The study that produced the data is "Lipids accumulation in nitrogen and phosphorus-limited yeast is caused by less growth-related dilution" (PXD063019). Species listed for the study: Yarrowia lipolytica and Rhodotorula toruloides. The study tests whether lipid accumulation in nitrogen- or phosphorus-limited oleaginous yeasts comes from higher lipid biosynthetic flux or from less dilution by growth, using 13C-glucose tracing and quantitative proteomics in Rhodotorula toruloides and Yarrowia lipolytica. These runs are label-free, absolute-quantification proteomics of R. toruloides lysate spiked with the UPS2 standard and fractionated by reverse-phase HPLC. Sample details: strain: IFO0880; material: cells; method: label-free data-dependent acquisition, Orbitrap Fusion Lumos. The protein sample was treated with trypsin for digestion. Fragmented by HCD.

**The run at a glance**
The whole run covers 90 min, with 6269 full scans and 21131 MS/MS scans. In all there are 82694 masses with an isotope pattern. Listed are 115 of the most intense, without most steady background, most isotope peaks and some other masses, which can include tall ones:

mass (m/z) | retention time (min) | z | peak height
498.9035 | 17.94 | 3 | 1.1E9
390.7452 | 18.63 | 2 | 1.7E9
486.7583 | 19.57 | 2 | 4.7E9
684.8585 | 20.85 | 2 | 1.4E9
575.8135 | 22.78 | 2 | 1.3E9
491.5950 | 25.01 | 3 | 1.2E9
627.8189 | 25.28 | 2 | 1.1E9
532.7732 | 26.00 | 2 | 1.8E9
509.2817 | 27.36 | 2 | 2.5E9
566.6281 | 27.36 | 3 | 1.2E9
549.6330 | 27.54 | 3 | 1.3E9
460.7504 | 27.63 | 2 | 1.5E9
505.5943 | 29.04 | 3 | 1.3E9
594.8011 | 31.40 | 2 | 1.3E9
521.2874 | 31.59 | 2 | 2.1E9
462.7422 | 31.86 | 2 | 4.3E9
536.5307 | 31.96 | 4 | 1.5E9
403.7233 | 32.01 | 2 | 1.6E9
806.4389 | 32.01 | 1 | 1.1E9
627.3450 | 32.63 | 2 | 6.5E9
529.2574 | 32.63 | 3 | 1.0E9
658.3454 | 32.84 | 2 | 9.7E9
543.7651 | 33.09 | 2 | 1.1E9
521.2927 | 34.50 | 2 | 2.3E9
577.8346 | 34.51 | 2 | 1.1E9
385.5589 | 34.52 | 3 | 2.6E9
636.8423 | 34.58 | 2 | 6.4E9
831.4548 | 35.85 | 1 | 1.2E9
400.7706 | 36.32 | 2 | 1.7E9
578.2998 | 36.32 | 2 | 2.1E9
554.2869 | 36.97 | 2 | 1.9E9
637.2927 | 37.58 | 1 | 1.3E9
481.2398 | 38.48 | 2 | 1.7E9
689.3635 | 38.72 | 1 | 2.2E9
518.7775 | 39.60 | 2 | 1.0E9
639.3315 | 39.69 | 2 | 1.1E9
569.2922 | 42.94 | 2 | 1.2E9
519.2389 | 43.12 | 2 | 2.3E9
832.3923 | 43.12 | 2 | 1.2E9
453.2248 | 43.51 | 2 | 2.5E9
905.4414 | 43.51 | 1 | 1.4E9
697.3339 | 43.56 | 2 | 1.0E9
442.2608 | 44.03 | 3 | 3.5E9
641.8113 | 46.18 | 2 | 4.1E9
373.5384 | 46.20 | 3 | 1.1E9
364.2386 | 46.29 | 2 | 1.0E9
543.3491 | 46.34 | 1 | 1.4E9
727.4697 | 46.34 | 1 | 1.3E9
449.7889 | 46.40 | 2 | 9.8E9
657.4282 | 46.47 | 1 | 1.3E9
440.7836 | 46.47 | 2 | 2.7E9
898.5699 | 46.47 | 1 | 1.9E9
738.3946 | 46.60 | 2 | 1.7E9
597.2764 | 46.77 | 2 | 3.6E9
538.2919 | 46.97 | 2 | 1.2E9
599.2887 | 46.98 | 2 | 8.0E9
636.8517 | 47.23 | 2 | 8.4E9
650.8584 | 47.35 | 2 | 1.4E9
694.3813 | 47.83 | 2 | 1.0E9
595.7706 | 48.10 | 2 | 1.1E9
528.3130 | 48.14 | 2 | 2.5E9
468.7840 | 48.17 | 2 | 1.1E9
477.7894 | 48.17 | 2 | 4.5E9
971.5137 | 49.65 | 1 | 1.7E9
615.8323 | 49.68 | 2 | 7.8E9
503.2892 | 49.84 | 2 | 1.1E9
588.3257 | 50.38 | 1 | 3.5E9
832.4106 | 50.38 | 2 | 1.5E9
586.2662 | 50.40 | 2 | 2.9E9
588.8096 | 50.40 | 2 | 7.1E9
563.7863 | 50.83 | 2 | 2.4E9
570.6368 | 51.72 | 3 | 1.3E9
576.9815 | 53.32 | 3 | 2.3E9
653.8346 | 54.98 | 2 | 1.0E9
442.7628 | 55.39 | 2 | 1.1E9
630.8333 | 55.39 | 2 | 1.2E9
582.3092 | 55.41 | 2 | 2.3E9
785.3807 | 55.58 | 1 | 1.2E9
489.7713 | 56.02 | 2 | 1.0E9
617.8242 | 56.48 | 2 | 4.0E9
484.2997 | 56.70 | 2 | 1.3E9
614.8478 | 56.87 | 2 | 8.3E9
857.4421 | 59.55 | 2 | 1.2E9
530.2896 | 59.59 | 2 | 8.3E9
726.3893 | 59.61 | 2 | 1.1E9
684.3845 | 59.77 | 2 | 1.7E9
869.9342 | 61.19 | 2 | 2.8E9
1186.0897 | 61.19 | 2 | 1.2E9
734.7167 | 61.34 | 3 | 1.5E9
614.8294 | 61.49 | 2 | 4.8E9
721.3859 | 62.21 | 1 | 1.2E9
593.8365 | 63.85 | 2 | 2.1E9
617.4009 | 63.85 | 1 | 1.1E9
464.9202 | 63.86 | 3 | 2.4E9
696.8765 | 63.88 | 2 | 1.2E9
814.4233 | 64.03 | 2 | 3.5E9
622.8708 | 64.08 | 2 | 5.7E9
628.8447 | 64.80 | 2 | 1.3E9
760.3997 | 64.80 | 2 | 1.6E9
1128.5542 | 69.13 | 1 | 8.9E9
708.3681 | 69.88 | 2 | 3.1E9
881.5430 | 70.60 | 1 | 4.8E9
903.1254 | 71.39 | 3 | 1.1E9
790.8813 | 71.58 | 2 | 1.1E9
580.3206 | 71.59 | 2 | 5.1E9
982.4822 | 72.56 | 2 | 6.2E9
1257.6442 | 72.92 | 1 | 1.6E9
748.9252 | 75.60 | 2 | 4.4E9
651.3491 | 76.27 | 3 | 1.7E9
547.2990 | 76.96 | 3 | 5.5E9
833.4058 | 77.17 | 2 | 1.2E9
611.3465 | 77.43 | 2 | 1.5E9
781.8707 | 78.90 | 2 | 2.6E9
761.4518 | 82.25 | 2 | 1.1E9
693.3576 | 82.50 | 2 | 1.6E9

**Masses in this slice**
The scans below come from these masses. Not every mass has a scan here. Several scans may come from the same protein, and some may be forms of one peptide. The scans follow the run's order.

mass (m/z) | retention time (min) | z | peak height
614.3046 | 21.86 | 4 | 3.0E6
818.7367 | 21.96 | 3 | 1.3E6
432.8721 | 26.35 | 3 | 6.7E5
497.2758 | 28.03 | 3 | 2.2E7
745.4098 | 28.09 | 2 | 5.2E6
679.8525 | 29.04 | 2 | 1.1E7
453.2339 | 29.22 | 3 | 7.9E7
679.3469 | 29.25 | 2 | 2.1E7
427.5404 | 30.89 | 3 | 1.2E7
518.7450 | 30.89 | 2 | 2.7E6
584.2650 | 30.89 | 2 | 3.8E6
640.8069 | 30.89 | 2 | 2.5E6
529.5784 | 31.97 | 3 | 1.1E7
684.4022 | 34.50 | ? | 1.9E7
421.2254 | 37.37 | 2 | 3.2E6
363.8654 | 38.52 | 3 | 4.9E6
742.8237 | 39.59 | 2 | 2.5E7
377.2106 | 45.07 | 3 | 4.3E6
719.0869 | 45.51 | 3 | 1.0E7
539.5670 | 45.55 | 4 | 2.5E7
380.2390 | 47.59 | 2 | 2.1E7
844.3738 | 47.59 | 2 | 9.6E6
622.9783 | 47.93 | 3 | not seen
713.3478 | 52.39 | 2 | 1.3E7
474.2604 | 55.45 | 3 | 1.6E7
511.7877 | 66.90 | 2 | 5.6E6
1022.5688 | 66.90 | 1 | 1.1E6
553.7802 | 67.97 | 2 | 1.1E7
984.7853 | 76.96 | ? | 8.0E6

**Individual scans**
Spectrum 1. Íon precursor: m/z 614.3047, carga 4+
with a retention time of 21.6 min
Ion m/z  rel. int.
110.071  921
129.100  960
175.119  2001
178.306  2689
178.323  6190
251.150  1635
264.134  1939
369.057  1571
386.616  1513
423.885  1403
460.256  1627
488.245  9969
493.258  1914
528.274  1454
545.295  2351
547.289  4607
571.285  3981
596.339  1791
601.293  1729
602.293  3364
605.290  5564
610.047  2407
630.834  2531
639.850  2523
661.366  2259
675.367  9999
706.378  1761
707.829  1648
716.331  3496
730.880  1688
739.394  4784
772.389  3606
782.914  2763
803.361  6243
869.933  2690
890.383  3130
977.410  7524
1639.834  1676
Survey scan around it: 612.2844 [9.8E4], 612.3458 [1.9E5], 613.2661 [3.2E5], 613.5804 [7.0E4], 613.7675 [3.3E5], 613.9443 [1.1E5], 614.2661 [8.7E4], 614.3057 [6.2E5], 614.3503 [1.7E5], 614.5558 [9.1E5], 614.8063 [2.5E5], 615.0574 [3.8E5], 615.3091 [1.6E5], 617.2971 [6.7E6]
Hits:
1. KPAYSPQPKPPSAQSSSNNPSER [almost certain]
Protein: Proteophosphoglycan 5 (AAT19DRAFT_13999, A0A2T0AAE3)
Peaks accounted for:
y1	175.119
b4	460.256
y4	488.245
b14+++	493.258
b5	547.289
b11++	596.339
y5	602.293
parent-NH3++++	610.047
b12-H2O++	630.834
b12++	639.850
b13++	675.367
y6	716.331
b14-NH3++	730.880
b14++	739.394
b7	772.389
b15++	782.914
y7	803.361
b17++	869.933
y8	890.383
y9	977.410

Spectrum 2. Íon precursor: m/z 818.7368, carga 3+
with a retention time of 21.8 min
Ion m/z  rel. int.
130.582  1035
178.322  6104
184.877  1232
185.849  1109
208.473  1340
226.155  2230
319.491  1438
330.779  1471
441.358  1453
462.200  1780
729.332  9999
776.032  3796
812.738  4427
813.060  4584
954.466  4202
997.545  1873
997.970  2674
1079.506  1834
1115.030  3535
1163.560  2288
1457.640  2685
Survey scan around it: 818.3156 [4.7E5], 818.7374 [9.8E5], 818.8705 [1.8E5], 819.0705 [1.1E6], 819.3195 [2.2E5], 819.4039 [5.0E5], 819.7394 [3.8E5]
Hits:
1. KPAYSPQPKPPSAQSSSNNPSER [highly likely]
Protein: Proteophosphoglycan 5 (AAT19DRAFT_13999, A0A2T0AAE3)
Peaks accounted for:
b2	226.155
y14++	729.332
parent-H2O+++	812.738
parent-NH3+++	813.060
y18++	954.466
b9	997.545
y19++	997.970
y20++	1079.506
y21++	1115.030
y22++	1163.560
y14	1457.640

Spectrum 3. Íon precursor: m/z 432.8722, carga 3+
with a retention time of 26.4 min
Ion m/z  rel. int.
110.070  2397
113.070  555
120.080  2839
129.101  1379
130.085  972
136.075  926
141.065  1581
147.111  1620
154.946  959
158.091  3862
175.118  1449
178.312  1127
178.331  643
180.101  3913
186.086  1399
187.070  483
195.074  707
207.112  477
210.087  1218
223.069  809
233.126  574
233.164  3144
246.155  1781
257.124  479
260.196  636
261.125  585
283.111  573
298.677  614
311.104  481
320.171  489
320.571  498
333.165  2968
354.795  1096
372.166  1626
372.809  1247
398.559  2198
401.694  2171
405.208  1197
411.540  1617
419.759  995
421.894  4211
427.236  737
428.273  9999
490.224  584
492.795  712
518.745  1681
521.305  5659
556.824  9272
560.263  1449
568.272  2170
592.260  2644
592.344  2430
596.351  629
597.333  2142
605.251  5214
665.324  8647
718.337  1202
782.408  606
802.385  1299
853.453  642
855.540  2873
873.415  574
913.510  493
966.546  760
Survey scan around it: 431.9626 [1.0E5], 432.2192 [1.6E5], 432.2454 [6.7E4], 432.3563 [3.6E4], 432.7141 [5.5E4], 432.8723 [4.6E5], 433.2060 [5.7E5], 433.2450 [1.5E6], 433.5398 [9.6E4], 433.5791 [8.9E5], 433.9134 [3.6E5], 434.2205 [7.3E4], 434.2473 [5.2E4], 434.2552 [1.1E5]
Hits:
1. LM(ox)YAHPYTER [almost certain]
Protein: RHTO0S18e00144g1_1 (RHTO0S_18e00144g, A0A061BEN4)
Peaks accounted for:
Imm-H	110.070
Imm-Y	136.075
y1-NH3	158.091
y1	175.118
b2	261.125
y5++	333.165
int. YAH	372.166
y6++	401.694
y3	405.208
parent-CH4SO+++	411.540
y8++	518.745
y9-CH4SO++	560.263
y4	568.272
y9++	592.260
y5	665.324
y6	802.385
y7	873.415

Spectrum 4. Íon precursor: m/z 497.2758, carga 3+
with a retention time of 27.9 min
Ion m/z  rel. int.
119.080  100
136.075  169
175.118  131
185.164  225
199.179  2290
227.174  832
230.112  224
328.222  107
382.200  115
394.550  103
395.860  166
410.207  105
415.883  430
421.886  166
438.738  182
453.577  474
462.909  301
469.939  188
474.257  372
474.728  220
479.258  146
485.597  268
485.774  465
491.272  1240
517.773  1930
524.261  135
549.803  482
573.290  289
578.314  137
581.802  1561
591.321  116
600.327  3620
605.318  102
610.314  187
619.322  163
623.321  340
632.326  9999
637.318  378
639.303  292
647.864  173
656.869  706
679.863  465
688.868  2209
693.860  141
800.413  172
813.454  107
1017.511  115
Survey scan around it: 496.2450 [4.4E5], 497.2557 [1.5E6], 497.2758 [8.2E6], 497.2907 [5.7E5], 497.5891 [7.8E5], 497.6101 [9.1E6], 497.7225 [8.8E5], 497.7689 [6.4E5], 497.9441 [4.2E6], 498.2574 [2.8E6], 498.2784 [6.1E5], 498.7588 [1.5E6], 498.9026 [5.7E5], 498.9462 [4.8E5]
Hits:
1. LLTQSATRPVM(ox)TR [almost certain]
Protein: BY PROTMAP: gi|342321713|gb|EGU13645.1| Salivary gland secretion 1 [Rhodotorula glutinis ATCC 204091] (FGENESH: predicted gene_3.543, A0A0K3CGB1)
Peaks accounted for:
y1	175.118
a2	199.179
b2	227.174
int. TQ	230.112
b3	328.222
y11+++	421.886
y7++	438.738
y8++	474.257
y9-CH4SO++	485.774
parent-H2O+++	491.272
y9++	517.773
y10-CH4SO++	549.803
y10-NH3++	573.290
y10++	581.802
y11-CH4SO++	600.327
y5	619.322
y11-H2O++	623.321
y11++	632.326
y12-CH4SO++	656.869
y12-H2O++	679.863
y12++	688.868
y9-NH3	1017.511

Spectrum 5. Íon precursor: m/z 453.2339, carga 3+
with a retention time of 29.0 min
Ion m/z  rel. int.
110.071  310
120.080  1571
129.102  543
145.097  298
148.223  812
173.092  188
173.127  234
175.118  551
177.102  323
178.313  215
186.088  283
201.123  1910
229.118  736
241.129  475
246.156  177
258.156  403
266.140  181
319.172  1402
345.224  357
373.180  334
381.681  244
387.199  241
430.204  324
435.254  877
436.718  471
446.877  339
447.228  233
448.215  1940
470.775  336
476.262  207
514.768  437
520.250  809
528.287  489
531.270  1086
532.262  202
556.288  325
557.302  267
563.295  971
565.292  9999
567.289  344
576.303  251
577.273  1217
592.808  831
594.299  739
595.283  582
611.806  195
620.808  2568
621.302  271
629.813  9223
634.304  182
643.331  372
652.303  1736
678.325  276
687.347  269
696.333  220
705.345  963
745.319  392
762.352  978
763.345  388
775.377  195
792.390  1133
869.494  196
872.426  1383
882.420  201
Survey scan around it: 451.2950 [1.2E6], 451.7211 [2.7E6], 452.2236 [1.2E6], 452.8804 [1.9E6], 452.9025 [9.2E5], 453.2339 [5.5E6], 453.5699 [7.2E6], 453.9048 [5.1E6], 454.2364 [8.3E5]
Hits:
1. VETRPPDSMVAR [almost certain]
Protein: RHTO0S01e14840g1_1 (RHTO0S_01e14840g, A0A061ALB7)
Peaks accounted for:
y1	175.118
a2	201.123
b2	229.118
y2	246.156
int. TR	258.156
y3	345.224
int. ETR	387.199
y8++	436.718
parent-H2O+++	447.228
y4	476.262
y9++	514.768
y10-H2O++	556.288
y5	563.295
y10++	565.292
y11-H2O++	620.808
y11-NH3++	621.302
y11++	629.813
y6	678.325
y7	775.377
y8	872.426
Likely co-fragmented peptide: RESFGQGFEGSR (3+), giving y3 319.172, b3 373.180, y4 448.215, b4 520.250, b5 577.273, y5 595.283, y6 652.303, b7 762.352

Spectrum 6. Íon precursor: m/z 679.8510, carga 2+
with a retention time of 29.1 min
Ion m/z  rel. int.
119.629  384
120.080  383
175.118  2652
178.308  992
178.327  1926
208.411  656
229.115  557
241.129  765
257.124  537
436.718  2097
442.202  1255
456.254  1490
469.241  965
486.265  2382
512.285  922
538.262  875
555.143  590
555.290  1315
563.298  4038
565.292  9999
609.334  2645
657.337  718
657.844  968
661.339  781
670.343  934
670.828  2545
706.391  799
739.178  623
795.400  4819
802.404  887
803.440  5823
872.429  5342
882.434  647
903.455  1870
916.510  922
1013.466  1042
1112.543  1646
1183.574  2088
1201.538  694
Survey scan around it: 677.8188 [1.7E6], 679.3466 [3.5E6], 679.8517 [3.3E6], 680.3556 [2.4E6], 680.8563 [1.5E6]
Hits:
1. VETRPPDSMVAR picked at isotope +1 [almost certain]
Protein: RHTO0S01e14840g1_1 (RHTO0S_01e14840g, A0A061ALB7)
Peaks accounted for:
y1	175.118
b2	229.115
y8++	436.718
b4-NH3	469.241
b4	486.265
y5	563.298
y10++	565.292
parent-H2O++	670.343
parent-NH3++	670.828
b7	795.400
y8	872.429
b8	882.434
b9	1013.466
b10	1112.543
b11	1183.574

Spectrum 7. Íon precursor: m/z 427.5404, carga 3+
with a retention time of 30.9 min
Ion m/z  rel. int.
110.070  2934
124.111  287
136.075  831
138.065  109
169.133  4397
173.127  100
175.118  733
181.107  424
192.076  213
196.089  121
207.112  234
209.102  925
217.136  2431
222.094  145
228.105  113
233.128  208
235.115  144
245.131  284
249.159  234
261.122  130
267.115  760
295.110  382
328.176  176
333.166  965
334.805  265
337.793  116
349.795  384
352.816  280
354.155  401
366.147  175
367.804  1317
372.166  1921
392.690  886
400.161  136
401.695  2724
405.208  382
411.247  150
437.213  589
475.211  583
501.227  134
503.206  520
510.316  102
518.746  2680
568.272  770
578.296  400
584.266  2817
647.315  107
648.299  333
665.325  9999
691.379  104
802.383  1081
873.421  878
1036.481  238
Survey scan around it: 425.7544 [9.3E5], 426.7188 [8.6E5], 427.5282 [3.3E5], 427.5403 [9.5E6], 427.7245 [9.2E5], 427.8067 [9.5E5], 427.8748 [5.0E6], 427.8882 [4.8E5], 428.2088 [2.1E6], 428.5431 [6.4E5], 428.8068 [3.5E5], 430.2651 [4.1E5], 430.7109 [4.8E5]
Against scan 3, the neutral mass is about 16.00 Da lighter. The peaks in common include that scan's y3, y4, y5, y5++, y6, y6++, y7 and y8++. Moved by the same mass, divided by the ion's charge: scan 3's b2 to 245.131, y9++ to 584.266.
Hits:
1. LMYAHPYTER [almost certain]
Protein: RHTO0S18e00144g1_1 (RHTO0S_18e00144g, A0A061BEN4)
Peaks accounted for:
Imm-H	110.070
Imm-Y	136.075
y1	175.118
int. AH-CO	181.107
int. AH	209.102
a2	217.136
int. PY-CO	233.128
b2	245.131
int. PY	261.122
int. MY-CO	267.115
int. MY	295.110
y5++	333.166
int. MYA	366.147
int. YAH	372.166
y6-H2O++	392.690
y6++	401.695
y3	405.208
y7++	437.213
int. MYAH	503.206
y8++	518.746
y4	568.272
y9++	584.266
y5-H2O	647.315
y5-NH3	648.299
y5	665.325
y6	802.383
y7	873.421
y8	1036.481

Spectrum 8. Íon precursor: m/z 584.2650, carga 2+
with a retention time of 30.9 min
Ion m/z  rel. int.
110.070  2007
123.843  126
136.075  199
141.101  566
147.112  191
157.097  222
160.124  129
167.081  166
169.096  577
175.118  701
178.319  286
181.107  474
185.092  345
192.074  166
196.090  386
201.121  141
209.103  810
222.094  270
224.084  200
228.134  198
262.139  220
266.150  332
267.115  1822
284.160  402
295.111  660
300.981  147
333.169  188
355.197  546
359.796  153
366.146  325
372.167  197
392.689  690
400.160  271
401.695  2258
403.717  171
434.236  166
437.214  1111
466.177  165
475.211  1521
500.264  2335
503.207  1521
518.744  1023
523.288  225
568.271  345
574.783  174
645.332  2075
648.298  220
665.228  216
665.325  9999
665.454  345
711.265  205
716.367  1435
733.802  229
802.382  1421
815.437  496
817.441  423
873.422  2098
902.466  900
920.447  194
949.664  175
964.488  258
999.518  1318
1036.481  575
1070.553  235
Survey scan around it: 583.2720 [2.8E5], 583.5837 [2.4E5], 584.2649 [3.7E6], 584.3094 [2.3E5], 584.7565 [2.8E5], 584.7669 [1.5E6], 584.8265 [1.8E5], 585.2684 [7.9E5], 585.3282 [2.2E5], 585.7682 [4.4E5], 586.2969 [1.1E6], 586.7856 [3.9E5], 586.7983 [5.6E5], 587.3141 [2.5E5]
Relative to scan 7, the neutral mass is about 113.08 Da lighter. The two peak together, so the shorter may have broken off the longer in the ion source. Recurring here: that scan's y5, y5++, y6, y6++, y7, y7++, y8 and y8++.
Hits:
1. MYAHPYTER [almost certain]
Protein: RHTO0S18e00144g1_1 (RHTO0S_18e00144g, A0A061BEN4)
Peaks accounted for:
Imm-H	110.070
Imm-Y	136.075
y1	175.118
int. AH-CO	181.107
int. AH	209.103
a2	267.115
b2	295.111
y5++	333.169
b3	366.146
int. YAH	372.167
y6-H2O++	392.689
y6++	401.695
y7++	437.214
a4	475.211
b4	503.207
y8++	518.744
y4	568.271
y5-NH3	648.298
y5	665.325
y6	802.382
y7	873.422
y8	1036.481

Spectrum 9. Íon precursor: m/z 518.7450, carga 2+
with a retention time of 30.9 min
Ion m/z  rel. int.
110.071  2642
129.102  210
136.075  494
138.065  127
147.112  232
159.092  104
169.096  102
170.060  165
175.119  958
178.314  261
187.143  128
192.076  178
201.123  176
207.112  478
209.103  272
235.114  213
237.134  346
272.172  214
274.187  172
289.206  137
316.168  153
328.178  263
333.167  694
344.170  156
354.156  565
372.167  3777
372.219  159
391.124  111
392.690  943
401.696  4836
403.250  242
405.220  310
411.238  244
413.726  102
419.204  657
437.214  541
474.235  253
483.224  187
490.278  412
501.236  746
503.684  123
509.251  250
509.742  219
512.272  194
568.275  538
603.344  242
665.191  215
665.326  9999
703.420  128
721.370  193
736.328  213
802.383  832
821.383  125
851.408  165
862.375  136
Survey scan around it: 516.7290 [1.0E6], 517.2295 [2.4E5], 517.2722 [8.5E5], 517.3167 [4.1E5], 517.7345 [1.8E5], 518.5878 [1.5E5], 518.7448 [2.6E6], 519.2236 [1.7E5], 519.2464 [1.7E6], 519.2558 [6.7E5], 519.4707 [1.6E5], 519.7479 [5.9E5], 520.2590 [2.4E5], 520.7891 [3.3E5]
Relative to scan 8, this peptide measures about 131.04 Da lighter. The two peak together, so the shorter may have broken off the longer in the ion source. The peaks in common include scan 8's y1, y4, y5, y5++, y6, y6++ and y7++. Shifted by that mass: scan 8's b4 to 372.167 (b3 here).
Hits:
1. YAHPYTER [almost certain]
Protein: RHTO0S18e00144g1_1 (RHTO0S_18e00144g, A0A061BEN4)
Peaks accounted for:
Imm-H	110.071
Imm-Y	136.075
y1	175.119
a2	207.112
int. AH	209.103
b4++	235.114
y5++	333.167
a3	344.170
b3-H2O	354.156
b3	372.167
y6-H2O++	392.690
y6++	401.696
y7++	437.214
parent-H2O++	509.742
y4	568.275
y5	665.326
y6	802.383
b7	862.375

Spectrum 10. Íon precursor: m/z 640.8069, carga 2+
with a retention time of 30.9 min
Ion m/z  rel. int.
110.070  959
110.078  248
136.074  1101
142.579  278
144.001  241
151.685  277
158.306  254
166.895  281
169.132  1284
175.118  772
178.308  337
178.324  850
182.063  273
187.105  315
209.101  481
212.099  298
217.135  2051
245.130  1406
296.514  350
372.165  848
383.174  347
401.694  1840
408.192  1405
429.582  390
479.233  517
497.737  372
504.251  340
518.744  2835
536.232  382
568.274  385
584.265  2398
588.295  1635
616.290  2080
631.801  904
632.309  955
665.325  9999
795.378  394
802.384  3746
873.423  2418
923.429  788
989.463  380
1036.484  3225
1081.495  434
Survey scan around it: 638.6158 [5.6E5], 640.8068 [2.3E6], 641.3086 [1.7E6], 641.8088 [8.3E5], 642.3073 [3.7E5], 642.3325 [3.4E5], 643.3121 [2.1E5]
The same neutral mass as scan 7, at another charge and at about the same time. Shared peaks include that scan's y4, y5, y6, y6++, y7, y8, y8++ and y9++.
Hits:
1. LMYAHPYTER [almost certain]
Protein: RHTO0S18e00144g1_1 (RHTO0S_18e00144g, A0A061BEN4)
Peaks accounted for:
Imm-H	110.070
Imm-Y	136.074
y1	175.118
int. AH	209.101
a2	217.135
b2	245.130
int. YAH	372.165
y6++	401.694
b3	408.192
b4	479.233
y8++	518.744
y4	568.274
y9++	584.265
a5	588.295
b5	616.290
parent-H2O++	631.801
y5	665.325
y6	802.384
y7	873.423
y8	1036.484

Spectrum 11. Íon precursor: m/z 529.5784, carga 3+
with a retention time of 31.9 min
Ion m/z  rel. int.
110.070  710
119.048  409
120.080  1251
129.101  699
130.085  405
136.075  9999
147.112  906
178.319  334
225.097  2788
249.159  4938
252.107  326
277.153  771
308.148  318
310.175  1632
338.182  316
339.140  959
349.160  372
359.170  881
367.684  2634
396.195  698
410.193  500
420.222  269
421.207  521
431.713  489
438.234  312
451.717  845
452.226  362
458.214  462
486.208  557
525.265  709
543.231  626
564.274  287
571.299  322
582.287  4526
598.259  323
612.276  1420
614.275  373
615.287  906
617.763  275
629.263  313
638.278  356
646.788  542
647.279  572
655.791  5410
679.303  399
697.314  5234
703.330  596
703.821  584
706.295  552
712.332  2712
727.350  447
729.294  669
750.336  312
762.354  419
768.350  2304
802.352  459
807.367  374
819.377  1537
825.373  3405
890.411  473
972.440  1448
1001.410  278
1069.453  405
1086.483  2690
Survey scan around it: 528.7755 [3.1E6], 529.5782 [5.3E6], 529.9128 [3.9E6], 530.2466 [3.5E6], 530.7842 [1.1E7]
Hits:
1. YLSHNFGADGSQYK [almost certain]
Protein: BY PROTMAP: gi|342321713|gb|EGU13645.1| Salivary gland secretion 1 [Rhodotorula glutinis ATCC 204091] (FGENESH: predicted gene_3.543, A0A0K3CGB1)
Peaks accounted for:
Imm-H	110.070
Imm-F	120.080
y1-H2O	129.101
y1-NH3	130.085
Imm-Y	136.075
y1	147.112
int. SH	225.097
a2	249.159
int. HN	252.107
b2	277.153
b5++	308.148
y2	310.175
int. LSH	338.182
int. SHN	339.140
y6++	349.160
b7++	410.193
y3-H2O	420.222
y3-NH3	421.207
y3	438.234
int. LSHN	452.226
int. SHNF	486.208
y4	525.265
y5-H2O	564.274
y5	582.287
b5-NH3	598.259
y11++	612.276
b5	615.287
y12-H2O++	646.788
y12-NH3++	647.279
y12++	655.791
y6-H2O	679.303
y6	697.314
y13-H2O++	703.330
y13-NH3++	703.821
y13++	712.332
y7-H2O	750.336
b6	762.354
y7	768.350
b7-NH3	802.352
y8-H2O	807.367
b7	819.377
y8	825.373
b8	890.411
y9	972.440
y10-NH3	1069.453
y10	1086.483

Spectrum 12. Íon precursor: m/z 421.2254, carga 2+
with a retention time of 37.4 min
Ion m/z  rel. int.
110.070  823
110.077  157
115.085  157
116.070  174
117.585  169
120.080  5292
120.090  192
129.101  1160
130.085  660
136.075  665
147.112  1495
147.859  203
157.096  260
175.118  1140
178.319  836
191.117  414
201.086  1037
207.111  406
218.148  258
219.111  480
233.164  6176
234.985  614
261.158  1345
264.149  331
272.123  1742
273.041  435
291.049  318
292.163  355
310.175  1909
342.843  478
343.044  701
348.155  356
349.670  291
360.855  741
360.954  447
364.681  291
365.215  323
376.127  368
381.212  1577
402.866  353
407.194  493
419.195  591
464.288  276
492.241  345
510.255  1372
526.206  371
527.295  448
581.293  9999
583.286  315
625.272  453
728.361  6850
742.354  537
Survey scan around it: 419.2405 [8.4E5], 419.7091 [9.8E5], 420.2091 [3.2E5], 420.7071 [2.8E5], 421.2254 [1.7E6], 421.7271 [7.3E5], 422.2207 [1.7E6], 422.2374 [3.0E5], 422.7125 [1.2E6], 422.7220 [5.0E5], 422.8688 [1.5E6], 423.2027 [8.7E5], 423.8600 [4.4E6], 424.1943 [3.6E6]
Hits:
1. LFAEAYK [about even]
2. IFAEAYK [about even]
Mass alone cannot separate the I and L versions.
Protein: Sugar phosphate phosphatase (RHTO0S_19e01222g, A0A061BH11)
Peaks accounted for, assuming the first:
Imm-F	120.080
y1-H2O	129.101
y1-NH3	130.085
Imm-Y	136.075
y1	147.112
int. FA-CO	191.117
int. AE	201.086
int. FA	219.111
a2	233.164
b2	261.158
int. AEA	272.123
y2-H2O	292.163
y2	310.175
int. FAE	348.155
y6++	364.681
y3	381.212
y4-H2O	492.241
y4	510.255
y5	581.293
y6	728.361

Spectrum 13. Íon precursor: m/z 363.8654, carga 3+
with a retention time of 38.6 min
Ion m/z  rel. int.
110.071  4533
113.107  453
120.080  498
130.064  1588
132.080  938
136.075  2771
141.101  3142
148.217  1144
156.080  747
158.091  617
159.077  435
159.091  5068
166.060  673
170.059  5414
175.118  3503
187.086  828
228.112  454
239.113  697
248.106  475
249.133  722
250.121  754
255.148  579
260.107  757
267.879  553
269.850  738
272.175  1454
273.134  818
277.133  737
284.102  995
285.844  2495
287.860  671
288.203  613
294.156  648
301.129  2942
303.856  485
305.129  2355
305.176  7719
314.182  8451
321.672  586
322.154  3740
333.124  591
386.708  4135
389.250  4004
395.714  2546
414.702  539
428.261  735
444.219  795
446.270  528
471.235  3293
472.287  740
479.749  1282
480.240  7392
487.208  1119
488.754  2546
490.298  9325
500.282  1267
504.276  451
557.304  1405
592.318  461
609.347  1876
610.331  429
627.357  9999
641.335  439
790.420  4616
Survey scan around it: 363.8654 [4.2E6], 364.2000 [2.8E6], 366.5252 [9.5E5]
Hits:
1. IWYHTTLR [almost certain]
Protein: BY PROTMAP: gi|472585892|gb|EMS23434.1| Heat shock factor (HSF)-type transcription factor [Rhodosporidium toruloides NP11] gi|647395709|emb|CDR37350.1| RHTO0S02e13784g1_1 [Rhodosporidium toruloides] (FGENESH: predicted gene_5.91, A0A0K3CDQ5)
Peaks accounted for:
Imm-H	110.071
Imm-Y	136.075
y1-NH3	158.091
Imm-W	159.091
y1	175.118
int. HT	239.113
a2	272.175
int. YH-CO	273.134
y2	288.203
int. YH	301.129
y5-H2O++	305.176
y5++	314.182
y6-H2O++	386.708
y3	389.250
y6++	395.714
y4-H2O	472.287
y7-H2O++	479.749
y7-NH3++	480.240
int. WYH	487.208
y7++	488.754
y4	490.298
y5-H2O	609.347
y5-NH3	610.331
y5	627.357
y6	790.420

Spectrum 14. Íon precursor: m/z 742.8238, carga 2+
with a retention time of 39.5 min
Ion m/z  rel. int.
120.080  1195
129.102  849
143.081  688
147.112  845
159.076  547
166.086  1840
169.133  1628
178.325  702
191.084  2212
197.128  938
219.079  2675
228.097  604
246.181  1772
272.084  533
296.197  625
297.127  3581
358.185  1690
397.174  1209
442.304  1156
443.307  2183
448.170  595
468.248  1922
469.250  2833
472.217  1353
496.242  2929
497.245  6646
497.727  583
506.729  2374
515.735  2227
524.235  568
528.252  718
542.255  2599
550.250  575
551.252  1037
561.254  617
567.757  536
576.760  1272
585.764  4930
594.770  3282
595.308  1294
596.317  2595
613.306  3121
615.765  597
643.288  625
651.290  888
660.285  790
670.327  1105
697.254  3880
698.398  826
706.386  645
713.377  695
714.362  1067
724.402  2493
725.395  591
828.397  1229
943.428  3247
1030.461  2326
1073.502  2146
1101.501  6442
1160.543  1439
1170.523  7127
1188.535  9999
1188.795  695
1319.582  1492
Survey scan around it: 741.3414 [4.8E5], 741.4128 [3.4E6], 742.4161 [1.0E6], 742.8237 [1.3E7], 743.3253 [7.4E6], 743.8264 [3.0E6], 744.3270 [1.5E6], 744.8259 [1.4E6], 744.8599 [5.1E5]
Hits:
1. SRNPSAGASDSASMF [almost certain]
Protein: BY PROTMAP: gi|472585892|gb|EMS23434.1| Heat shock factor (HSF)-type transcription factor [Rhodosporidium toruloides NP11] gi|647395709|emb|CDR37350.1| RHTO0S02e13784g1_1 [Rhodosporidium toruloides] (FGENESH: predicted gene_5.91, A0A0K3CDQ5)
Peaks accounted for:
Imm-F	120.080
int. SA	159.076
y1	166.086
int. SM-CO	191.084
int. SM	219.079
y2	297.127
b3	358.185
b10++	472.217
b11-H2O++	506.729
b11++	515.735
b12++	551.252
b13-H2O++	585.764
b13++	594.770
b6	613.306
b14-H2O++	651.290
b14++	660.285
b7	670.327
b9	828.397
b10	943.428
b11	1030.461
a12	1073.502
b12	1101.501
b13-H2O	1170.523
b13	1188.535
b14	1319.582

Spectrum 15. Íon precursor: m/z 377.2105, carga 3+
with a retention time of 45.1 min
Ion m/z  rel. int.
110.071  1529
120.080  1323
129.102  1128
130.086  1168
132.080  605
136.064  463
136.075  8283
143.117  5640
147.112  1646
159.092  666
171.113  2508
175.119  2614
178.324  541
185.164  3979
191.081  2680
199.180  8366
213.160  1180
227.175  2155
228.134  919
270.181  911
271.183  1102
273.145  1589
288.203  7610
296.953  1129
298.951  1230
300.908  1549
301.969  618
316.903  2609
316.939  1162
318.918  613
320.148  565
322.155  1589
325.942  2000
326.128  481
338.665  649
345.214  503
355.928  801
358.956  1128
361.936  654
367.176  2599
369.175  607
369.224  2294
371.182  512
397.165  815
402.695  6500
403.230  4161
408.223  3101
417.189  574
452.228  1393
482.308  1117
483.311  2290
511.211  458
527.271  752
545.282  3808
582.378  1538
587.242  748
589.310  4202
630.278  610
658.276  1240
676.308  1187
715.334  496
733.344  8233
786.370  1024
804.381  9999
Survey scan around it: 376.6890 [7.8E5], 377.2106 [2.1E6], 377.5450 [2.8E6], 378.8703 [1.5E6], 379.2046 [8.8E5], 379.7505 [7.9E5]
Hits:
1. LLVAGMHGGFK [almost certain]
Protein: methylated diphthine methylhydrolase (AAT19DRAFT_16680, A0A2T0A496)
Peaks accounted for:
Imm-H	110.071
Imm-F	120.080
y1-H2O	129.102
y1-NH3	130.086
y1	147.112
a2	199.180
b2	227.175
int. VAG	228.134
y5++	273.145
int. GMH	326.128
y6++	338.665
y7++	367.176
int. AGMH	397.165
y8++	402.695
y4	408.223
y9++	452.228
y5	545.282
y7	733.344
y8	804.381

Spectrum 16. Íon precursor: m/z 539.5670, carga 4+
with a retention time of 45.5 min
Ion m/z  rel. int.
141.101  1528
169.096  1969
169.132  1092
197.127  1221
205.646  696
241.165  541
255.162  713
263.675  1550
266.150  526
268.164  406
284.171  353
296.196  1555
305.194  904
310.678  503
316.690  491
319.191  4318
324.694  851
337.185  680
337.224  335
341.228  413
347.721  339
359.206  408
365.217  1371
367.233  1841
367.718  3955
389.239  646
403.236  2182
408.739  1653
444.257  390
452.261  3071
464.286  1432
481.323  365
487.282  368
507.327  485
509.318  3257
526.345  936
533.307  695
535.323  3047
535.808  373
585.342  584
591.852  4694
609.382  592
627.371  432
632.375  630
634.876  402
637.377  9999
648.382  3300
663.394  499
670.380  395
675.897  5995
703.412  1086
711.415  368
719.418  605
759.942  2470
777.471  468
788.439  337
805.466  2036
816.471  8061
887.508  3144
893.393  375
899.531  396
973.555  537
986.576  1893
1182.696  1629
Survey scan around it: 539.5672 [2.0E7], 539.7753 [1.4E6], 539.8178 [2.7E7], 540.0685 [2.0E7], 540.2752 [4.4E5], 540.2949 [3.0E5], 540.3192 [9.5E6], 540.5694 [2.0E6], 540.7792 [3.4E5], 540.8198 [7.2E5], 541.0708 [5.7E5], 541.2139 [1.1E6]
Hits:
1. LRAPAQPAPAPVVAPAPVPAHK [almost certain]
Protein: BY PROTMAP: gi|472585892|gb|EMS23434.1| Heat shock factor (HSF)-type transcription factor [Rhodosporidium toruloides NP11] gi|647395709|emb|CDR37350.1| RHTO0S02e13784g1_1 [Rhodosporidium toruloides] (FGENESH: predicted gene_5.91, A0A0K3CDQ5)
Peaks accounted for:
int. AP-CO	141.101
int. AP	169.096
int. PV-CO	169.132
int. PV	197.127
b5++	255.162
int. PAP	266.150
int. APV	268.164
y2	284.171
int. PVV	296.196
b6-NH3++	310.678
b6++	319.191
y6++	324.694
int. PAPA	337.185
b3	341.228
b7-NH3++	359.206
int. PAPV	365.217
int. APVV	367.233
b7++	367.718
b8++	403.236
y8++	408.739
y9++	444.257
y4	452.261
int. PAPVV	464.286
a5	481.323
b10++	487.282
b5	509.318
int. PAPAPV	533.307
int. PAPVVA	535.323
b11++	535.808
b12++	585.342
y12++	591.852
a6	609.382
y13++	627.371
b13++	634.876
b6	637.377
y6	648.382
b21+++	670.380
y14++	675.897
y15++	711.415
y7	719.418
y16++	759.942
a8	777.471
b8-NH3	788.439
b8	805.466
y8	816.471
y9	887.508
b10	973.555
y10	986.576
y12	1182.696

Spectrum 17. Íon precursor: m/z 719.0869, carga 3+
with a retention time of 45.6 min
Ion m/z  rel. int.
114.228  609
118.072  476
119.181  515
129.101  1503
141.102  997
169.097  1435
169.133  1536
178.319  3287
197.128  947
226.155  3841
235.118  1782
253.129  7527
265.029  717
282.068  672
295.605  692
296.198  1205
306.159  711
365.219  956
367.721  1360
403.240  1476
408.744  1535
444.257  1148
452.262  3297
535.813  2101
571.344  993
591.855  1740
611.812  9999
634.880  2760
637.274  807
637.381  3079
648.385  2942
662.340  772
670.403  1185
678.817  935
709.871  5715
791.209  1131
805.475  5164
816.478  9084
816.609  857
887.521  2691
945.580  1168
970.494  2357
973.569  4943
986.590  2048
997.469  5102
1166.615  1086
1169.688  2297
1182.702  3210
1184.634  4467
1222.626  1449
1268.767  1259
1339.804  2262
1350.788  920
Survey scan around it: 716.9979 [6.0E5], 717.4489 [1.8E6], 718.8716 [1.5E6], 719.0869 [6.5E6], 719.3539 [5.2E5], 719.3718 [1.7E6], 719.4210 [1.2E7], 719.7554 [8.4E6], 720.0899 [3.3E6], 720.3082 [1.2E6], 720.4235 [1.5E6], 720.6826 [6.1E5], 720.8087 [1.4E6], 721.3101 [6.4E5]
The same neutral mass as scan 16, at another charge and at about the same time. Recurring here: that scan's y6, y8, y8++, y9, y9++, y10, y12 and y12++.
Hits:
1. LRAPAQPAPAPVVAPAPVPAHK [highly likely]
Protein: BY PROTMAP: gi|472585892|gb|EMS23434.1| Heat shock factor (HSF)-type transcription factor [Rhodosporidium toruloides NP11] gi|647395709|emb|CDR37350.1| RHTO0S02e13784g1_1 [Rhodosporidium toruloides] (FGENESH: predicted gene_5.91, A0A0K3CDQ5)
Peaks accounted for:
int. AP-CO	141.102
int. AP	169.097
int. PV-CO	169.133
int. PV	197.128
int. PVV	296.198
int. PAH	306.159
int. PAPV	365.219
b7++	367.721
b8++	403.240
y8++	408.744
y9++	444.257
y4	452.262
b11++	535.813
y12++	591.855
b13++	634.880
b6	637.381
y6	648.385
b14++	670.403
b8	805.475
y8	816.478
y9	887.521
b10	973.569
y10	986.590
b12	1169.688
y12	1182.702
b13	1268.767
b14	1339.804
y14	1350.788

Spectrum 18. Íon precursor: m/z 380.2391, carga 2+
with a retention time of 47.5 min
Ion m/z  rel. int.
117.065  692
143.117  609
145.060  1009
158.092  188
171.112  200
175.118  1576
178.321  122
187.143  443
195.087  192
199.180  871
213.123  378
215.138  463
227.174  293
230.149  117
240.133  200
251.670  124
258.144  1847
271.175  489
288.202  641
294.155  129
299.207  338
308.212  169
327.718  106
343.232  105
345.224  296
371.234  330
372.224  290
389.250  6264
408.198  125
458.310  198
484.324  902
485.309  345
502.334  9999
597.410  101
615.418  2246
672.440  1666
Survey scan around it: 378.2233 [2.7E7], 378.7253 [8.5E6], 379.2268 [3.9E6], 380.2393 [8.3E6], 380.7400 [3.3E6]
Hits:
1. SGLLTIR [almost certain]
Protein: non-specific serine/threonine protein kinase (AAT19DRAFT_11459, A0A2S9ZWU0)
Peaks accounted for:
a2	117.065
int. GL-CO	143.117
b2	145.060
y1-NH3	158.092
int. GL	171.112
y1	175.118
int. LT-CO	187.143
int. LL-CO	199.180
int. LT	215.138
int. LL	227.174
a3	230.149
b3-H2O	240.133
y4++	251.670
b3	258.144
y2-NH3	271.175
y2	288.202
y5-H2O++	299.207
y5++	308.212
y6-H2O++	327.718
a4	343.232
b4	371.234
y3-NH3	372.224
y3	389.250
y4-H2O	484.324
y4-NH3	485.309
y4	502.334
y5-H2O	597.410
y5	615.418
y6	672.440

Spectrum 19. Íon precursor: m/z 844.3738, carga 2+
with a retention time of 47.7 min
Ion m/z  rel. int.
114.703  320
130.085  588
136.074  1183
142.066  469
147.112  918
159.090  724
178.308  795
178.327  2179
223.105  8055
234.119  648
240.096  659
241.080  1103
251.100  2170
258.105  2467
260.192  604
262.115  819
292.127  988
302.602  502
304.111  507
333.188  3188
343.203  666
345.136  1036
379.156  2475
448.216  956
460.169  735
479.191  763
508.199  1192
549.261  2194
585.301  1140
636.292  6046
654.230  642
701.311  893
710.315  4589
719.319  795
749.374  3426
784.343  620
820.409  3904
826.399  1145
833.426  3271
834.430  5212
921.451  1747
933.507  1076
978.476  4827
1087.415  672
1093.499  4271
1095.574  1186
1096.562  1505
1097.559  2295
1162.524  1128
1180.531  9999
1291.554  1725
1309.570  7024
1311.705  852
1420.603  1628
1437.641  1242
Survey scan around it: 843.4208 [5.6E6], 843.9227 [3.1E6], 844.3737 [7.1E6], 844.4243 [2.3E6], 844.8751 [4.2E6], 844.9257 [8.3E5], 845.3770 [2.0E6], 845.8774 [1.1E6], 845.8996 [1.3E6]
Hits:
1. SYQESN(deam)GTALSTDWK [almost certain]
Protein: RHTO0S01e14840g1_1 (RHTO0S_01e14840g, A0A061ALB7)
Peaks accounted for:
y1-NH3	130.085
Imm-Y	136.074
y1	147.112
Imm-W	159.090
a2	223.105
int. QE-H2O	240.096
b2	251.100
int. QE	258.105
int. YQ	292.127
int. STD	304.111
y2	333.188
int. QES	345.136
b3	379.156
y3	448.216
b4	508.199
y4	549.261
y5	636.292
y13-H2O++	710.315
y13++	719.319
y6	749.374
y7	820.409
y8	921.451
y9	978.476
y10	1093.499
y11-H2O	1162.524
y11	1180.531
y12-H2O	1291.554
y12	1309.570
y13-NH3	1420.603
y13	1437.641

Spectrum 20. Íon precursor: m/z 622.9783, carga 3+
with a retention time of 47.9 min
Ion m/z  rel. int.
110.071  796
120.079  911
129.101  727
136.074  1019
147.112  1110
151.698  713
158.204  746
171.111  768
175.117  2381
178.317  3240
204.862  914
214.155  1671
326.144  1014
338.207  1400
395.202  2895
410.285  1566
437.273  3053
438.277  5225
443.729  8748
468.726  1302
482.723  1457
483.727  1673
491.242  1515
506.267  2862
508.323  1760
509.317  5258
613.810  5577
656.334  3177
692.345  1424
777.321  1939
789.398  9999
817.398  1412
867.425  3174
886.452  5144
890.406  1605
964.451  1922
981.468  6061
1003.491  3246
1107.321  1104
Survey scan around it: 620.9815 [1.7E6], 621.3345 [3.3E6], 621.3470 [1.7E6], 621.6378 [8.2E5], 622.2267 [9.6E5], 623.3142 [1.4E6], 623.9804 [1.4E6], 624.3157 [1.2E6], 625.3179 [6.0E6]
Hits:
1. TPSRVDPNNPPWPAYR [highly likely]
Protein: Sugar phosphate phosphatase (RHTO0S_19e01222g, A0A061BH11)
Peaks accounted for:
Imm-Y	136.074
a2	171.111
y1	175.117
int. PNN	326.144
y6++	395.202
y7++	443.729
b9-NH3++	482.723
b9++	491.242
y4	506.267
b6	656.334
y5	692.345
y6	789.398
b8	867.425
y7	886.452
b9-NH3	964.451
b9	981.468

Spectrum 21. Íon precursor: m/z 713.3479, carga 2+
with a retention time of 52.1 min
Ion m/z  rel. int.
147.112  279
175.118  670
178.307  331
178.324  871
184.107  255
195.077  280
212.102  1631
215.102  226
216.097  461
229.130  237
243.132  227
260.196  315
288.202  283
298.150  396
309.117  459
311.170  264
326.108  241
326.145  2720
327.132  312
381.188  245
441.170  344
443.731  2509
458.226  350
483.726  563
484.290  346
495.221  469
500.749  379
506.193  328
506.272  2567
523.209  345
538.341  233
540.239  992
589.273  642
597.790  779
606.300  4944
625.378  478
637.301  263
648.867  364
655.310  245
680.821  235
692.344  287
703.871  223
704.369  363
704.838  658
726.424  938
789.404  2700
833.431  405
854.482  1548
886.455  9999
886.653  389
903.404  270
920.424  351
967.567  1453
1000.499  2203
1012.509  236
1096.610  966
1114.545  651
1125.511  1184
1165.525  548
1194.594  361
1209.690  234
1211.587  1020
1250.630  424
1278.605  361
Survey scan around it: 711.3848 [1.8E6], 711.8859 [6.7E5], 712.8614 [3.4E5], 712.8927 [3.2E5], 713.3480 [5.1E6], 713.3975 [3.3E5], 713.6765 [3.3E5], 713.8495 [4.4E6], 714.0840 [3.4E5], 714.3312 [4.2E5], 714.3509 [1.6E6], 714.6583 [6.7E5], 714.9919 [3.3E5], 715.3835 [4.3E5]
Against scan 20, the neutral mass is about 441.23 Da lighter. Recurring here: scan 20's y1, y4, y5, y6, y7 and y7++. Moved by the same mass: scan 20's b6 to 215.102 (b2 here), b9 to 540.239 (b5 here).
Hits:
1. VDPNNPPWPAYR [almost certain]
Protein: Sugar phosphate phosphatase (RHTO0S_19e01222g, A0A061BH11)
Peaks accounted for:
y1	175.118
int. PN-CO	184.107
int. PN	212.102
b2	215.102
int. PNN	326.145
int. DPN	327.132
int. PPW	381.188
int. DPNN	441.170
y7++	443.731
y8++	500.749
y4	506.272
b5-NH3	523.209
b5	540.239
y10-NH3++	597.790
y10++	606.300
b6	637.301
y5	692.344
parent-NH3++	704.838
y6	789.404
y7	886.455
b8-NH3	903.404
b8	920.424
y8	1000.499
y9	1114.545
y10	1211.587

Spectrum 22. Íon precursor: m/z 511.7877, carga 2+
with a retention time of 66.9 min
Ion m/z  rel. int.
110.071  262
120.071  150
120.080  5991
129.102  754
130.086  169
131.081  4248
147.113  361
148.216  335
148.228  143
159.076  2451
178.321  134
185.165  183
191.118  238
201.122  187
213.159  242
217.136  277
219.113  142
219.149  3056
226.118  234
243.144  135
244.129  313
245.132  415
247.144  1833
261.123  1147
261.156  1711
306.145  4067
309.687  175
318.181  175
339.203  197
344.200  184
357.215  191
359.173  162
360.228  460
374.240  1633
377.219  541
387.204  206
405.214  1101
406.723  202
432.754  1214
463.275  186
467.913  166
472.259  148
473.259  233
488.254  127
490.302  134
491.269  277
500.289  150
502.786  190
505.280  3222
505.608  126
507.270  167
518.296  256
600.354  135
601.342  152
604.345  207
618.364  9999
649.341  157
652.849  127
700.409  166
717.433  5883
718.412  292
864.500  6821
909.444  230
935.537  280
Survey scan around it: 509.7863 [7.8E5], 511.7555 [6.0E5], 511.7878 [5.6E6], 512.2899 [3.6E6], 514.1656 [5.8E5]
Hits:
1. SAFVLMLNK [almost certain]
Protein: RHTO0S18e00144g1_1 (RHTO0S_18e00144g, A0A061BEN4)
Peaks accounted for:
Imm-F	120.080
y1-H2O	129.102
y1-NH3	130.086
a2	131.081
y1	147.113
b2	159.076
int. VL-CO	185.165
int. AF-CO	191.118
int. VL	213.159
int. LM-CO	217.136
int. AF	219.113
int. FV-CO	219.149
y2-H2O	243.144
y2-NH3	244.129
int. LM	245.132
int. FV	247.144
y2	261.156
b3	306.145
y5++	309.687
int. AFV	318.181
int. VLM	344.200
y3-NH3	357.215
int. MLN	359.173
int. FVL	360.228
y3	374.240
a4	377.219
b4-H2O	387.204
b4	405.214
y7++	432.754
int. LMLN	472.259
y4-NH3	488.254
a5	490.302
int. FVLM	491.269
b5-H2O	500.289
parent-H2O++	502.786
y4	505.280
b5	518.296
y5-NH3	601.342
y5	618.364
b6	649.341
y6-NH3	700.409
y6	717.433
y7	864.500
y8	935.537

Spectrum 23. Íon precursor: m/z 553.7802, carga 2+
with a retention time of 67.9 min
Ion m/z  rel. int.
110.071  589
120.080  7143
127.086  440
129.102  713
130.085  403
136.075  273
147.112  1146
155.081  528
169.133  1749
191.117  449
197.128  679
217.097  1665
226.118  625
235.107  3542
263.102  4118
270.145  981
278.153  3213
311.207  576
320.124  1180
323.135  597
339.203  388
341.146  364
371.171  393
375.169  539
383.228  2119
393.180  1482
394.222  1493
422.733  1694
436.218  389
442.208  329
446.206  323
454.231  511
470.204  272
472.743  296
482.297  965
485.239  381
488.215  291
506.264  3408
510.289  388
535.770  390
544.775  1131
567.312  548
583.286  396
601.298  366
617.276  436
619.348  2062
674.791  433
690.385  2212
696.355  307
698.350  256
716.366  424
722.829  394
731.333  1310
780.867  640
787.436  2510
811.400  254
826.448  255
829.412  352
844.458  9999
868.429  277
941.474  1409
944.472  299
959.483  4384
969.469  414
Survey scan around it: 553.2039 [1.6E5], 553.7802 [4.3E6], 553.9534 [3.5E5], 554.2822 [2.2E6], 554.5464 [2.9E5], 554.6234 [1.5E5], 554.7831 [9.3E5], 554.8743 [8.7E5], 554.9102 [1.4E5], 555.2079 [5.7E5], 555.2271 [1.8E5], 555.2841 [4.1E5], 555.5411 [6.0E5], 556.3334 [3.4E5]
Hits:
1. FDGPAILDMK [almost certain]
Protein: methylated diphthine methylhydrolase (AAT19DRAFT_16680, A0A2T0A496)
Peaks accounted for:
Imm-F	120.080
int. GP-CO	127.086
y1-H2O	129.102
y1-NH3	130.085
y1	147.112
int. GP	155.081
int. GPA	226.118
a2	235.107
b2	263.102
y2	278.153
b3	320.124
int. GPAI	339.203
int. DGPA	341.146
y3-H2O	375.169
y3	393.180
y7++	394.222
y8++	422.733
b5-H2O	470.204
b5	488.215
y4	506.264
int. PAILD	510.289
parent-H2O++	544.775
b6-H2O	583.286
b6	601.298
y5	619.348
y6	690.385
y7	787.436
b8-H2O	811.400
y8-H2O	826.448
b8	829.412
y8	844.458
y9-H2O	941.474
y9	959.483

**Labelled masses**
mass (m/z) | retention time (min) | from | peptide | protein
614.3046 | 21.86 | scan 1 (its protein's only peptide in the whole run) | KPAYSPQPKPPSAQSSSNNPSER | Proteophosphoglycan 5 (A0A2T0AAE3) (rests on one peptide)
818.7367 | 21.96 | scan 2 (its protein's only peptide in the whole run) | KPAYSPQPKPPSAQSSSNNPSER | Proteophosphoglycan 5 (A0A2T0AAE3) (rests on one peptide)
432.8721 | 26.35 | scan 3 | LM(ox)YAHPYTER | RHTO0S18e00144g1_1 (A0A061BEN4)
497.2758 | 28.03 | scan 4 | LLTQSATRPVM(ox)TR | BY PROTMAP: gi|342321713|gb|EGU13645.1| Salivary gland secretion 1 [Rhodotorula glutinis ATCC 204091] (A0A0K3CGB1)
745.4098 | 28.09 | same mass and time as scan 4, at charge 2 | LLTQSATRPVM(ox)TR | BY PROTMAP: gi|342321713|gb|EGU13645.1| Salivary gland secretion 1 [Rhodotorula glutinis ATCC 204091] (A0A0K3CGB1)
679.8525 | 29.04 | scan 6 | VETRPPDSMVAR picked at isotope +1 | RHTO0S01e14840g1_1 (A0A061ALB7)
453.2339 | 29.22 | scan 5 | VETRPPDSMVAR | RHTO0S01e14840g1_1 (A0A061ALB7)
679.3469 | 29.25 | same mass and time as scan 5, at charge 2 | VETRPPDSMVAR | RHTO0S01e14840g1_1 (A0A061ALB7)
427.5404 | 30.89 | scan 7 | LMYAHPYTER | RHTO0S18e00144g1_1 (A0A061BEN4)
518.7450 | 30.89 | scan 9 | YAHPYTER | RHTO0S18e00144g1_1 (A0A061BEN4)
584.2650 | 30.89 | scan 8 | MYAHPYTER | RHTO0S18e00144g1_1 (A0A061BEN4)
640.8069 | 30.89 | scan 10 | LMYAHPYTER | RHTO0S18e00144g1_1 (A0A061BEN4)
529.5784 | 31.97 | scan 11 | YLSHNFGADGSQYK | BY PROTMAP: gi|342321713|gb|EGU13645.1| Salivary gland secretion 1 [Rhodotorula glutinis ATCC 204091] (A0A0K3CGB1)
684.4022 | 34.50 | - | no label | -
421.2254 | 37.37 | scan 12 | LFAEAYK (I or L uncertain) | Sugar phosphate phosphatase (A0A061BH11)
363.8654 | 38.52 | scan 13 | IWYHTTLR | BY PROTMAP: gi|472585892|gb|EMS23434.1| Heat shock factor (HSF)-type transcription factor [Rhodosporidium toruloides NP11] gi|647395709|emb|CDR37350.1| RHTO0S02e13784g1_1 [Rhodosporidium toruloides] (A0A0K3CDQ5)
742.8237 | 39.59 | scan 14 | SRNPSAGASDSASMF | BY PROTMAP: gi|472585892|gb|EMS23434.1| Heat shock factor (HSF)-type transcription factor [Rhodosporidium toruloides NP11] gi|647395709|emb|CDR37350.1| RHTO0S02e13784g1_1 [Rhodosporidium toruloides] (A0A0K3CDQ5)
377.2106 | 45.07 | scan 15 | LLVAGMHGGFK | methylated diphthine methylhydrolase (A0A2T0A496)
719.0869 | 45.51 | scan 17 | LRAPAQPAPAPVVAPAPVPAHK | BY PROTMAP: gi|472585892|gb|EMS23434.1| Heat shock factor (HSF)-type transcription factor [Rhodosporidium toruloides NP11] gi|647395709|emb|CDR37350.1| RHTO0S02e13784g1_1 [Rhodosporidium toruloides] (A0A0K3CDQ5)
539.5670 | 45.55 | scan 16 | LRAPAQPAPAPVVAPAPVPAHK | BY PROTMAP: gi|472585892|gb|EMS23434.1| Heat shock factor (HSF)-type transcription factor [Rhodosporidium toruloides NP11] gi|647395709|emb|CDR37350.1| RHTO0S02e13784g1_1 [Rhodosporidium toruloides] (A0A0K3CDQ5)
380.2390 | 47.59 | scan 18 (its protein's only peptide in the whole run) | SGLLTIR | non-specific serine/threonine protein kinase (A0A2S9ZWU0) (rests on one peptide)
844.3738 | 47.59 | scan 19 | SYQESN(deam)GTALSTDWK | RHTO0S01e14840g1_1 (A0A061ALB7)
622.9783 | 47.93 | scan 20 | TPSRVDPNNPPWPAYR | Sugar phosphate phosphatase (A0A061BH11)
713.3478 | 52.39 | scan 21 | VDPNNPPWPAYR | Sugar phosphate phosphatase (A0A061BH11)
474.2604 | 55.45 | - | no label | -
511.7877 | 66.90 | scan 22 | SAFVLMLNK | RHTO0S18e00144g1_1 (A0A061BEN4)
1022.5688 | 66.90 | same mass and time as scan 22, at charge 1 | SAFVLMLNK | RHTO0S18e00144g1_1 (A0A061BEN4)
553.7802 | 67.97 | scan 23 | FDGPAILDMK | methylated diphthine methylhydrolase (A0A2T0A496)
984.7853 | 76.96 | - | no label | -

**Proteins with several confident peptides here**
- Scans 3, 7, 8, 9, 10 and 22: 4 peptides of RHTO0S18e00144g1_1 (RHTO0S_18e00144g, A0A061BEN4). These scans cover residues 57-66 and 267-275 of its 361 residues.
- Scans 4 and 11: 2 peptides of BY PROTMAP: gi|342321713|gb|EGU13645.1| Salivary gland secretion 1 [Rhodotorula glutinis ATCC 204091] (FGENESH: predicted gene_3.543, A0A0K3CGB1). These scans cover residues 758-771 and 789-801 of its 840 residues.
- Scans 5, 6 and 19: 2 peptides of RHTO0S01e14840g1_1 (RHTO0S_01e14840g, A0A061ALB7). These scans cover residues 175-189 and 196-207 of its 211 residues.
- Scans 12, 20 and 21: 3 peptides of Sugar phosphate phosphatase (RHTO0S_19e01222g, A0A061BH11). These scans cover residues 44-59 and 155-161 of its 510 residues.
- Scans 13, 14, 16 and 17: 3 peptides of BY PROTMAP: gi|472585892|gb|EMS23434.1| Heat shock factor (HSF)-type transcription factor [Rhodosporidium toruloides NP11] gi|647395709|emb|CDR37350.1| RHTO0S02e13784g1_1 [Rhodosporidium toruloides] (FGENESH: predicted gene_5.91, A0A0K3CDQ5). These scans cover residues 313-334, 465-472 and 1263-1277 of its 1345 residues.
- Scans 15 and 23: 2 peptides of methylated diphthine methylhydrolase (AAT19DRAFT_16680, A0A2T0A496). These scans cover residues 151-160 and 359-369 of its 439 residues.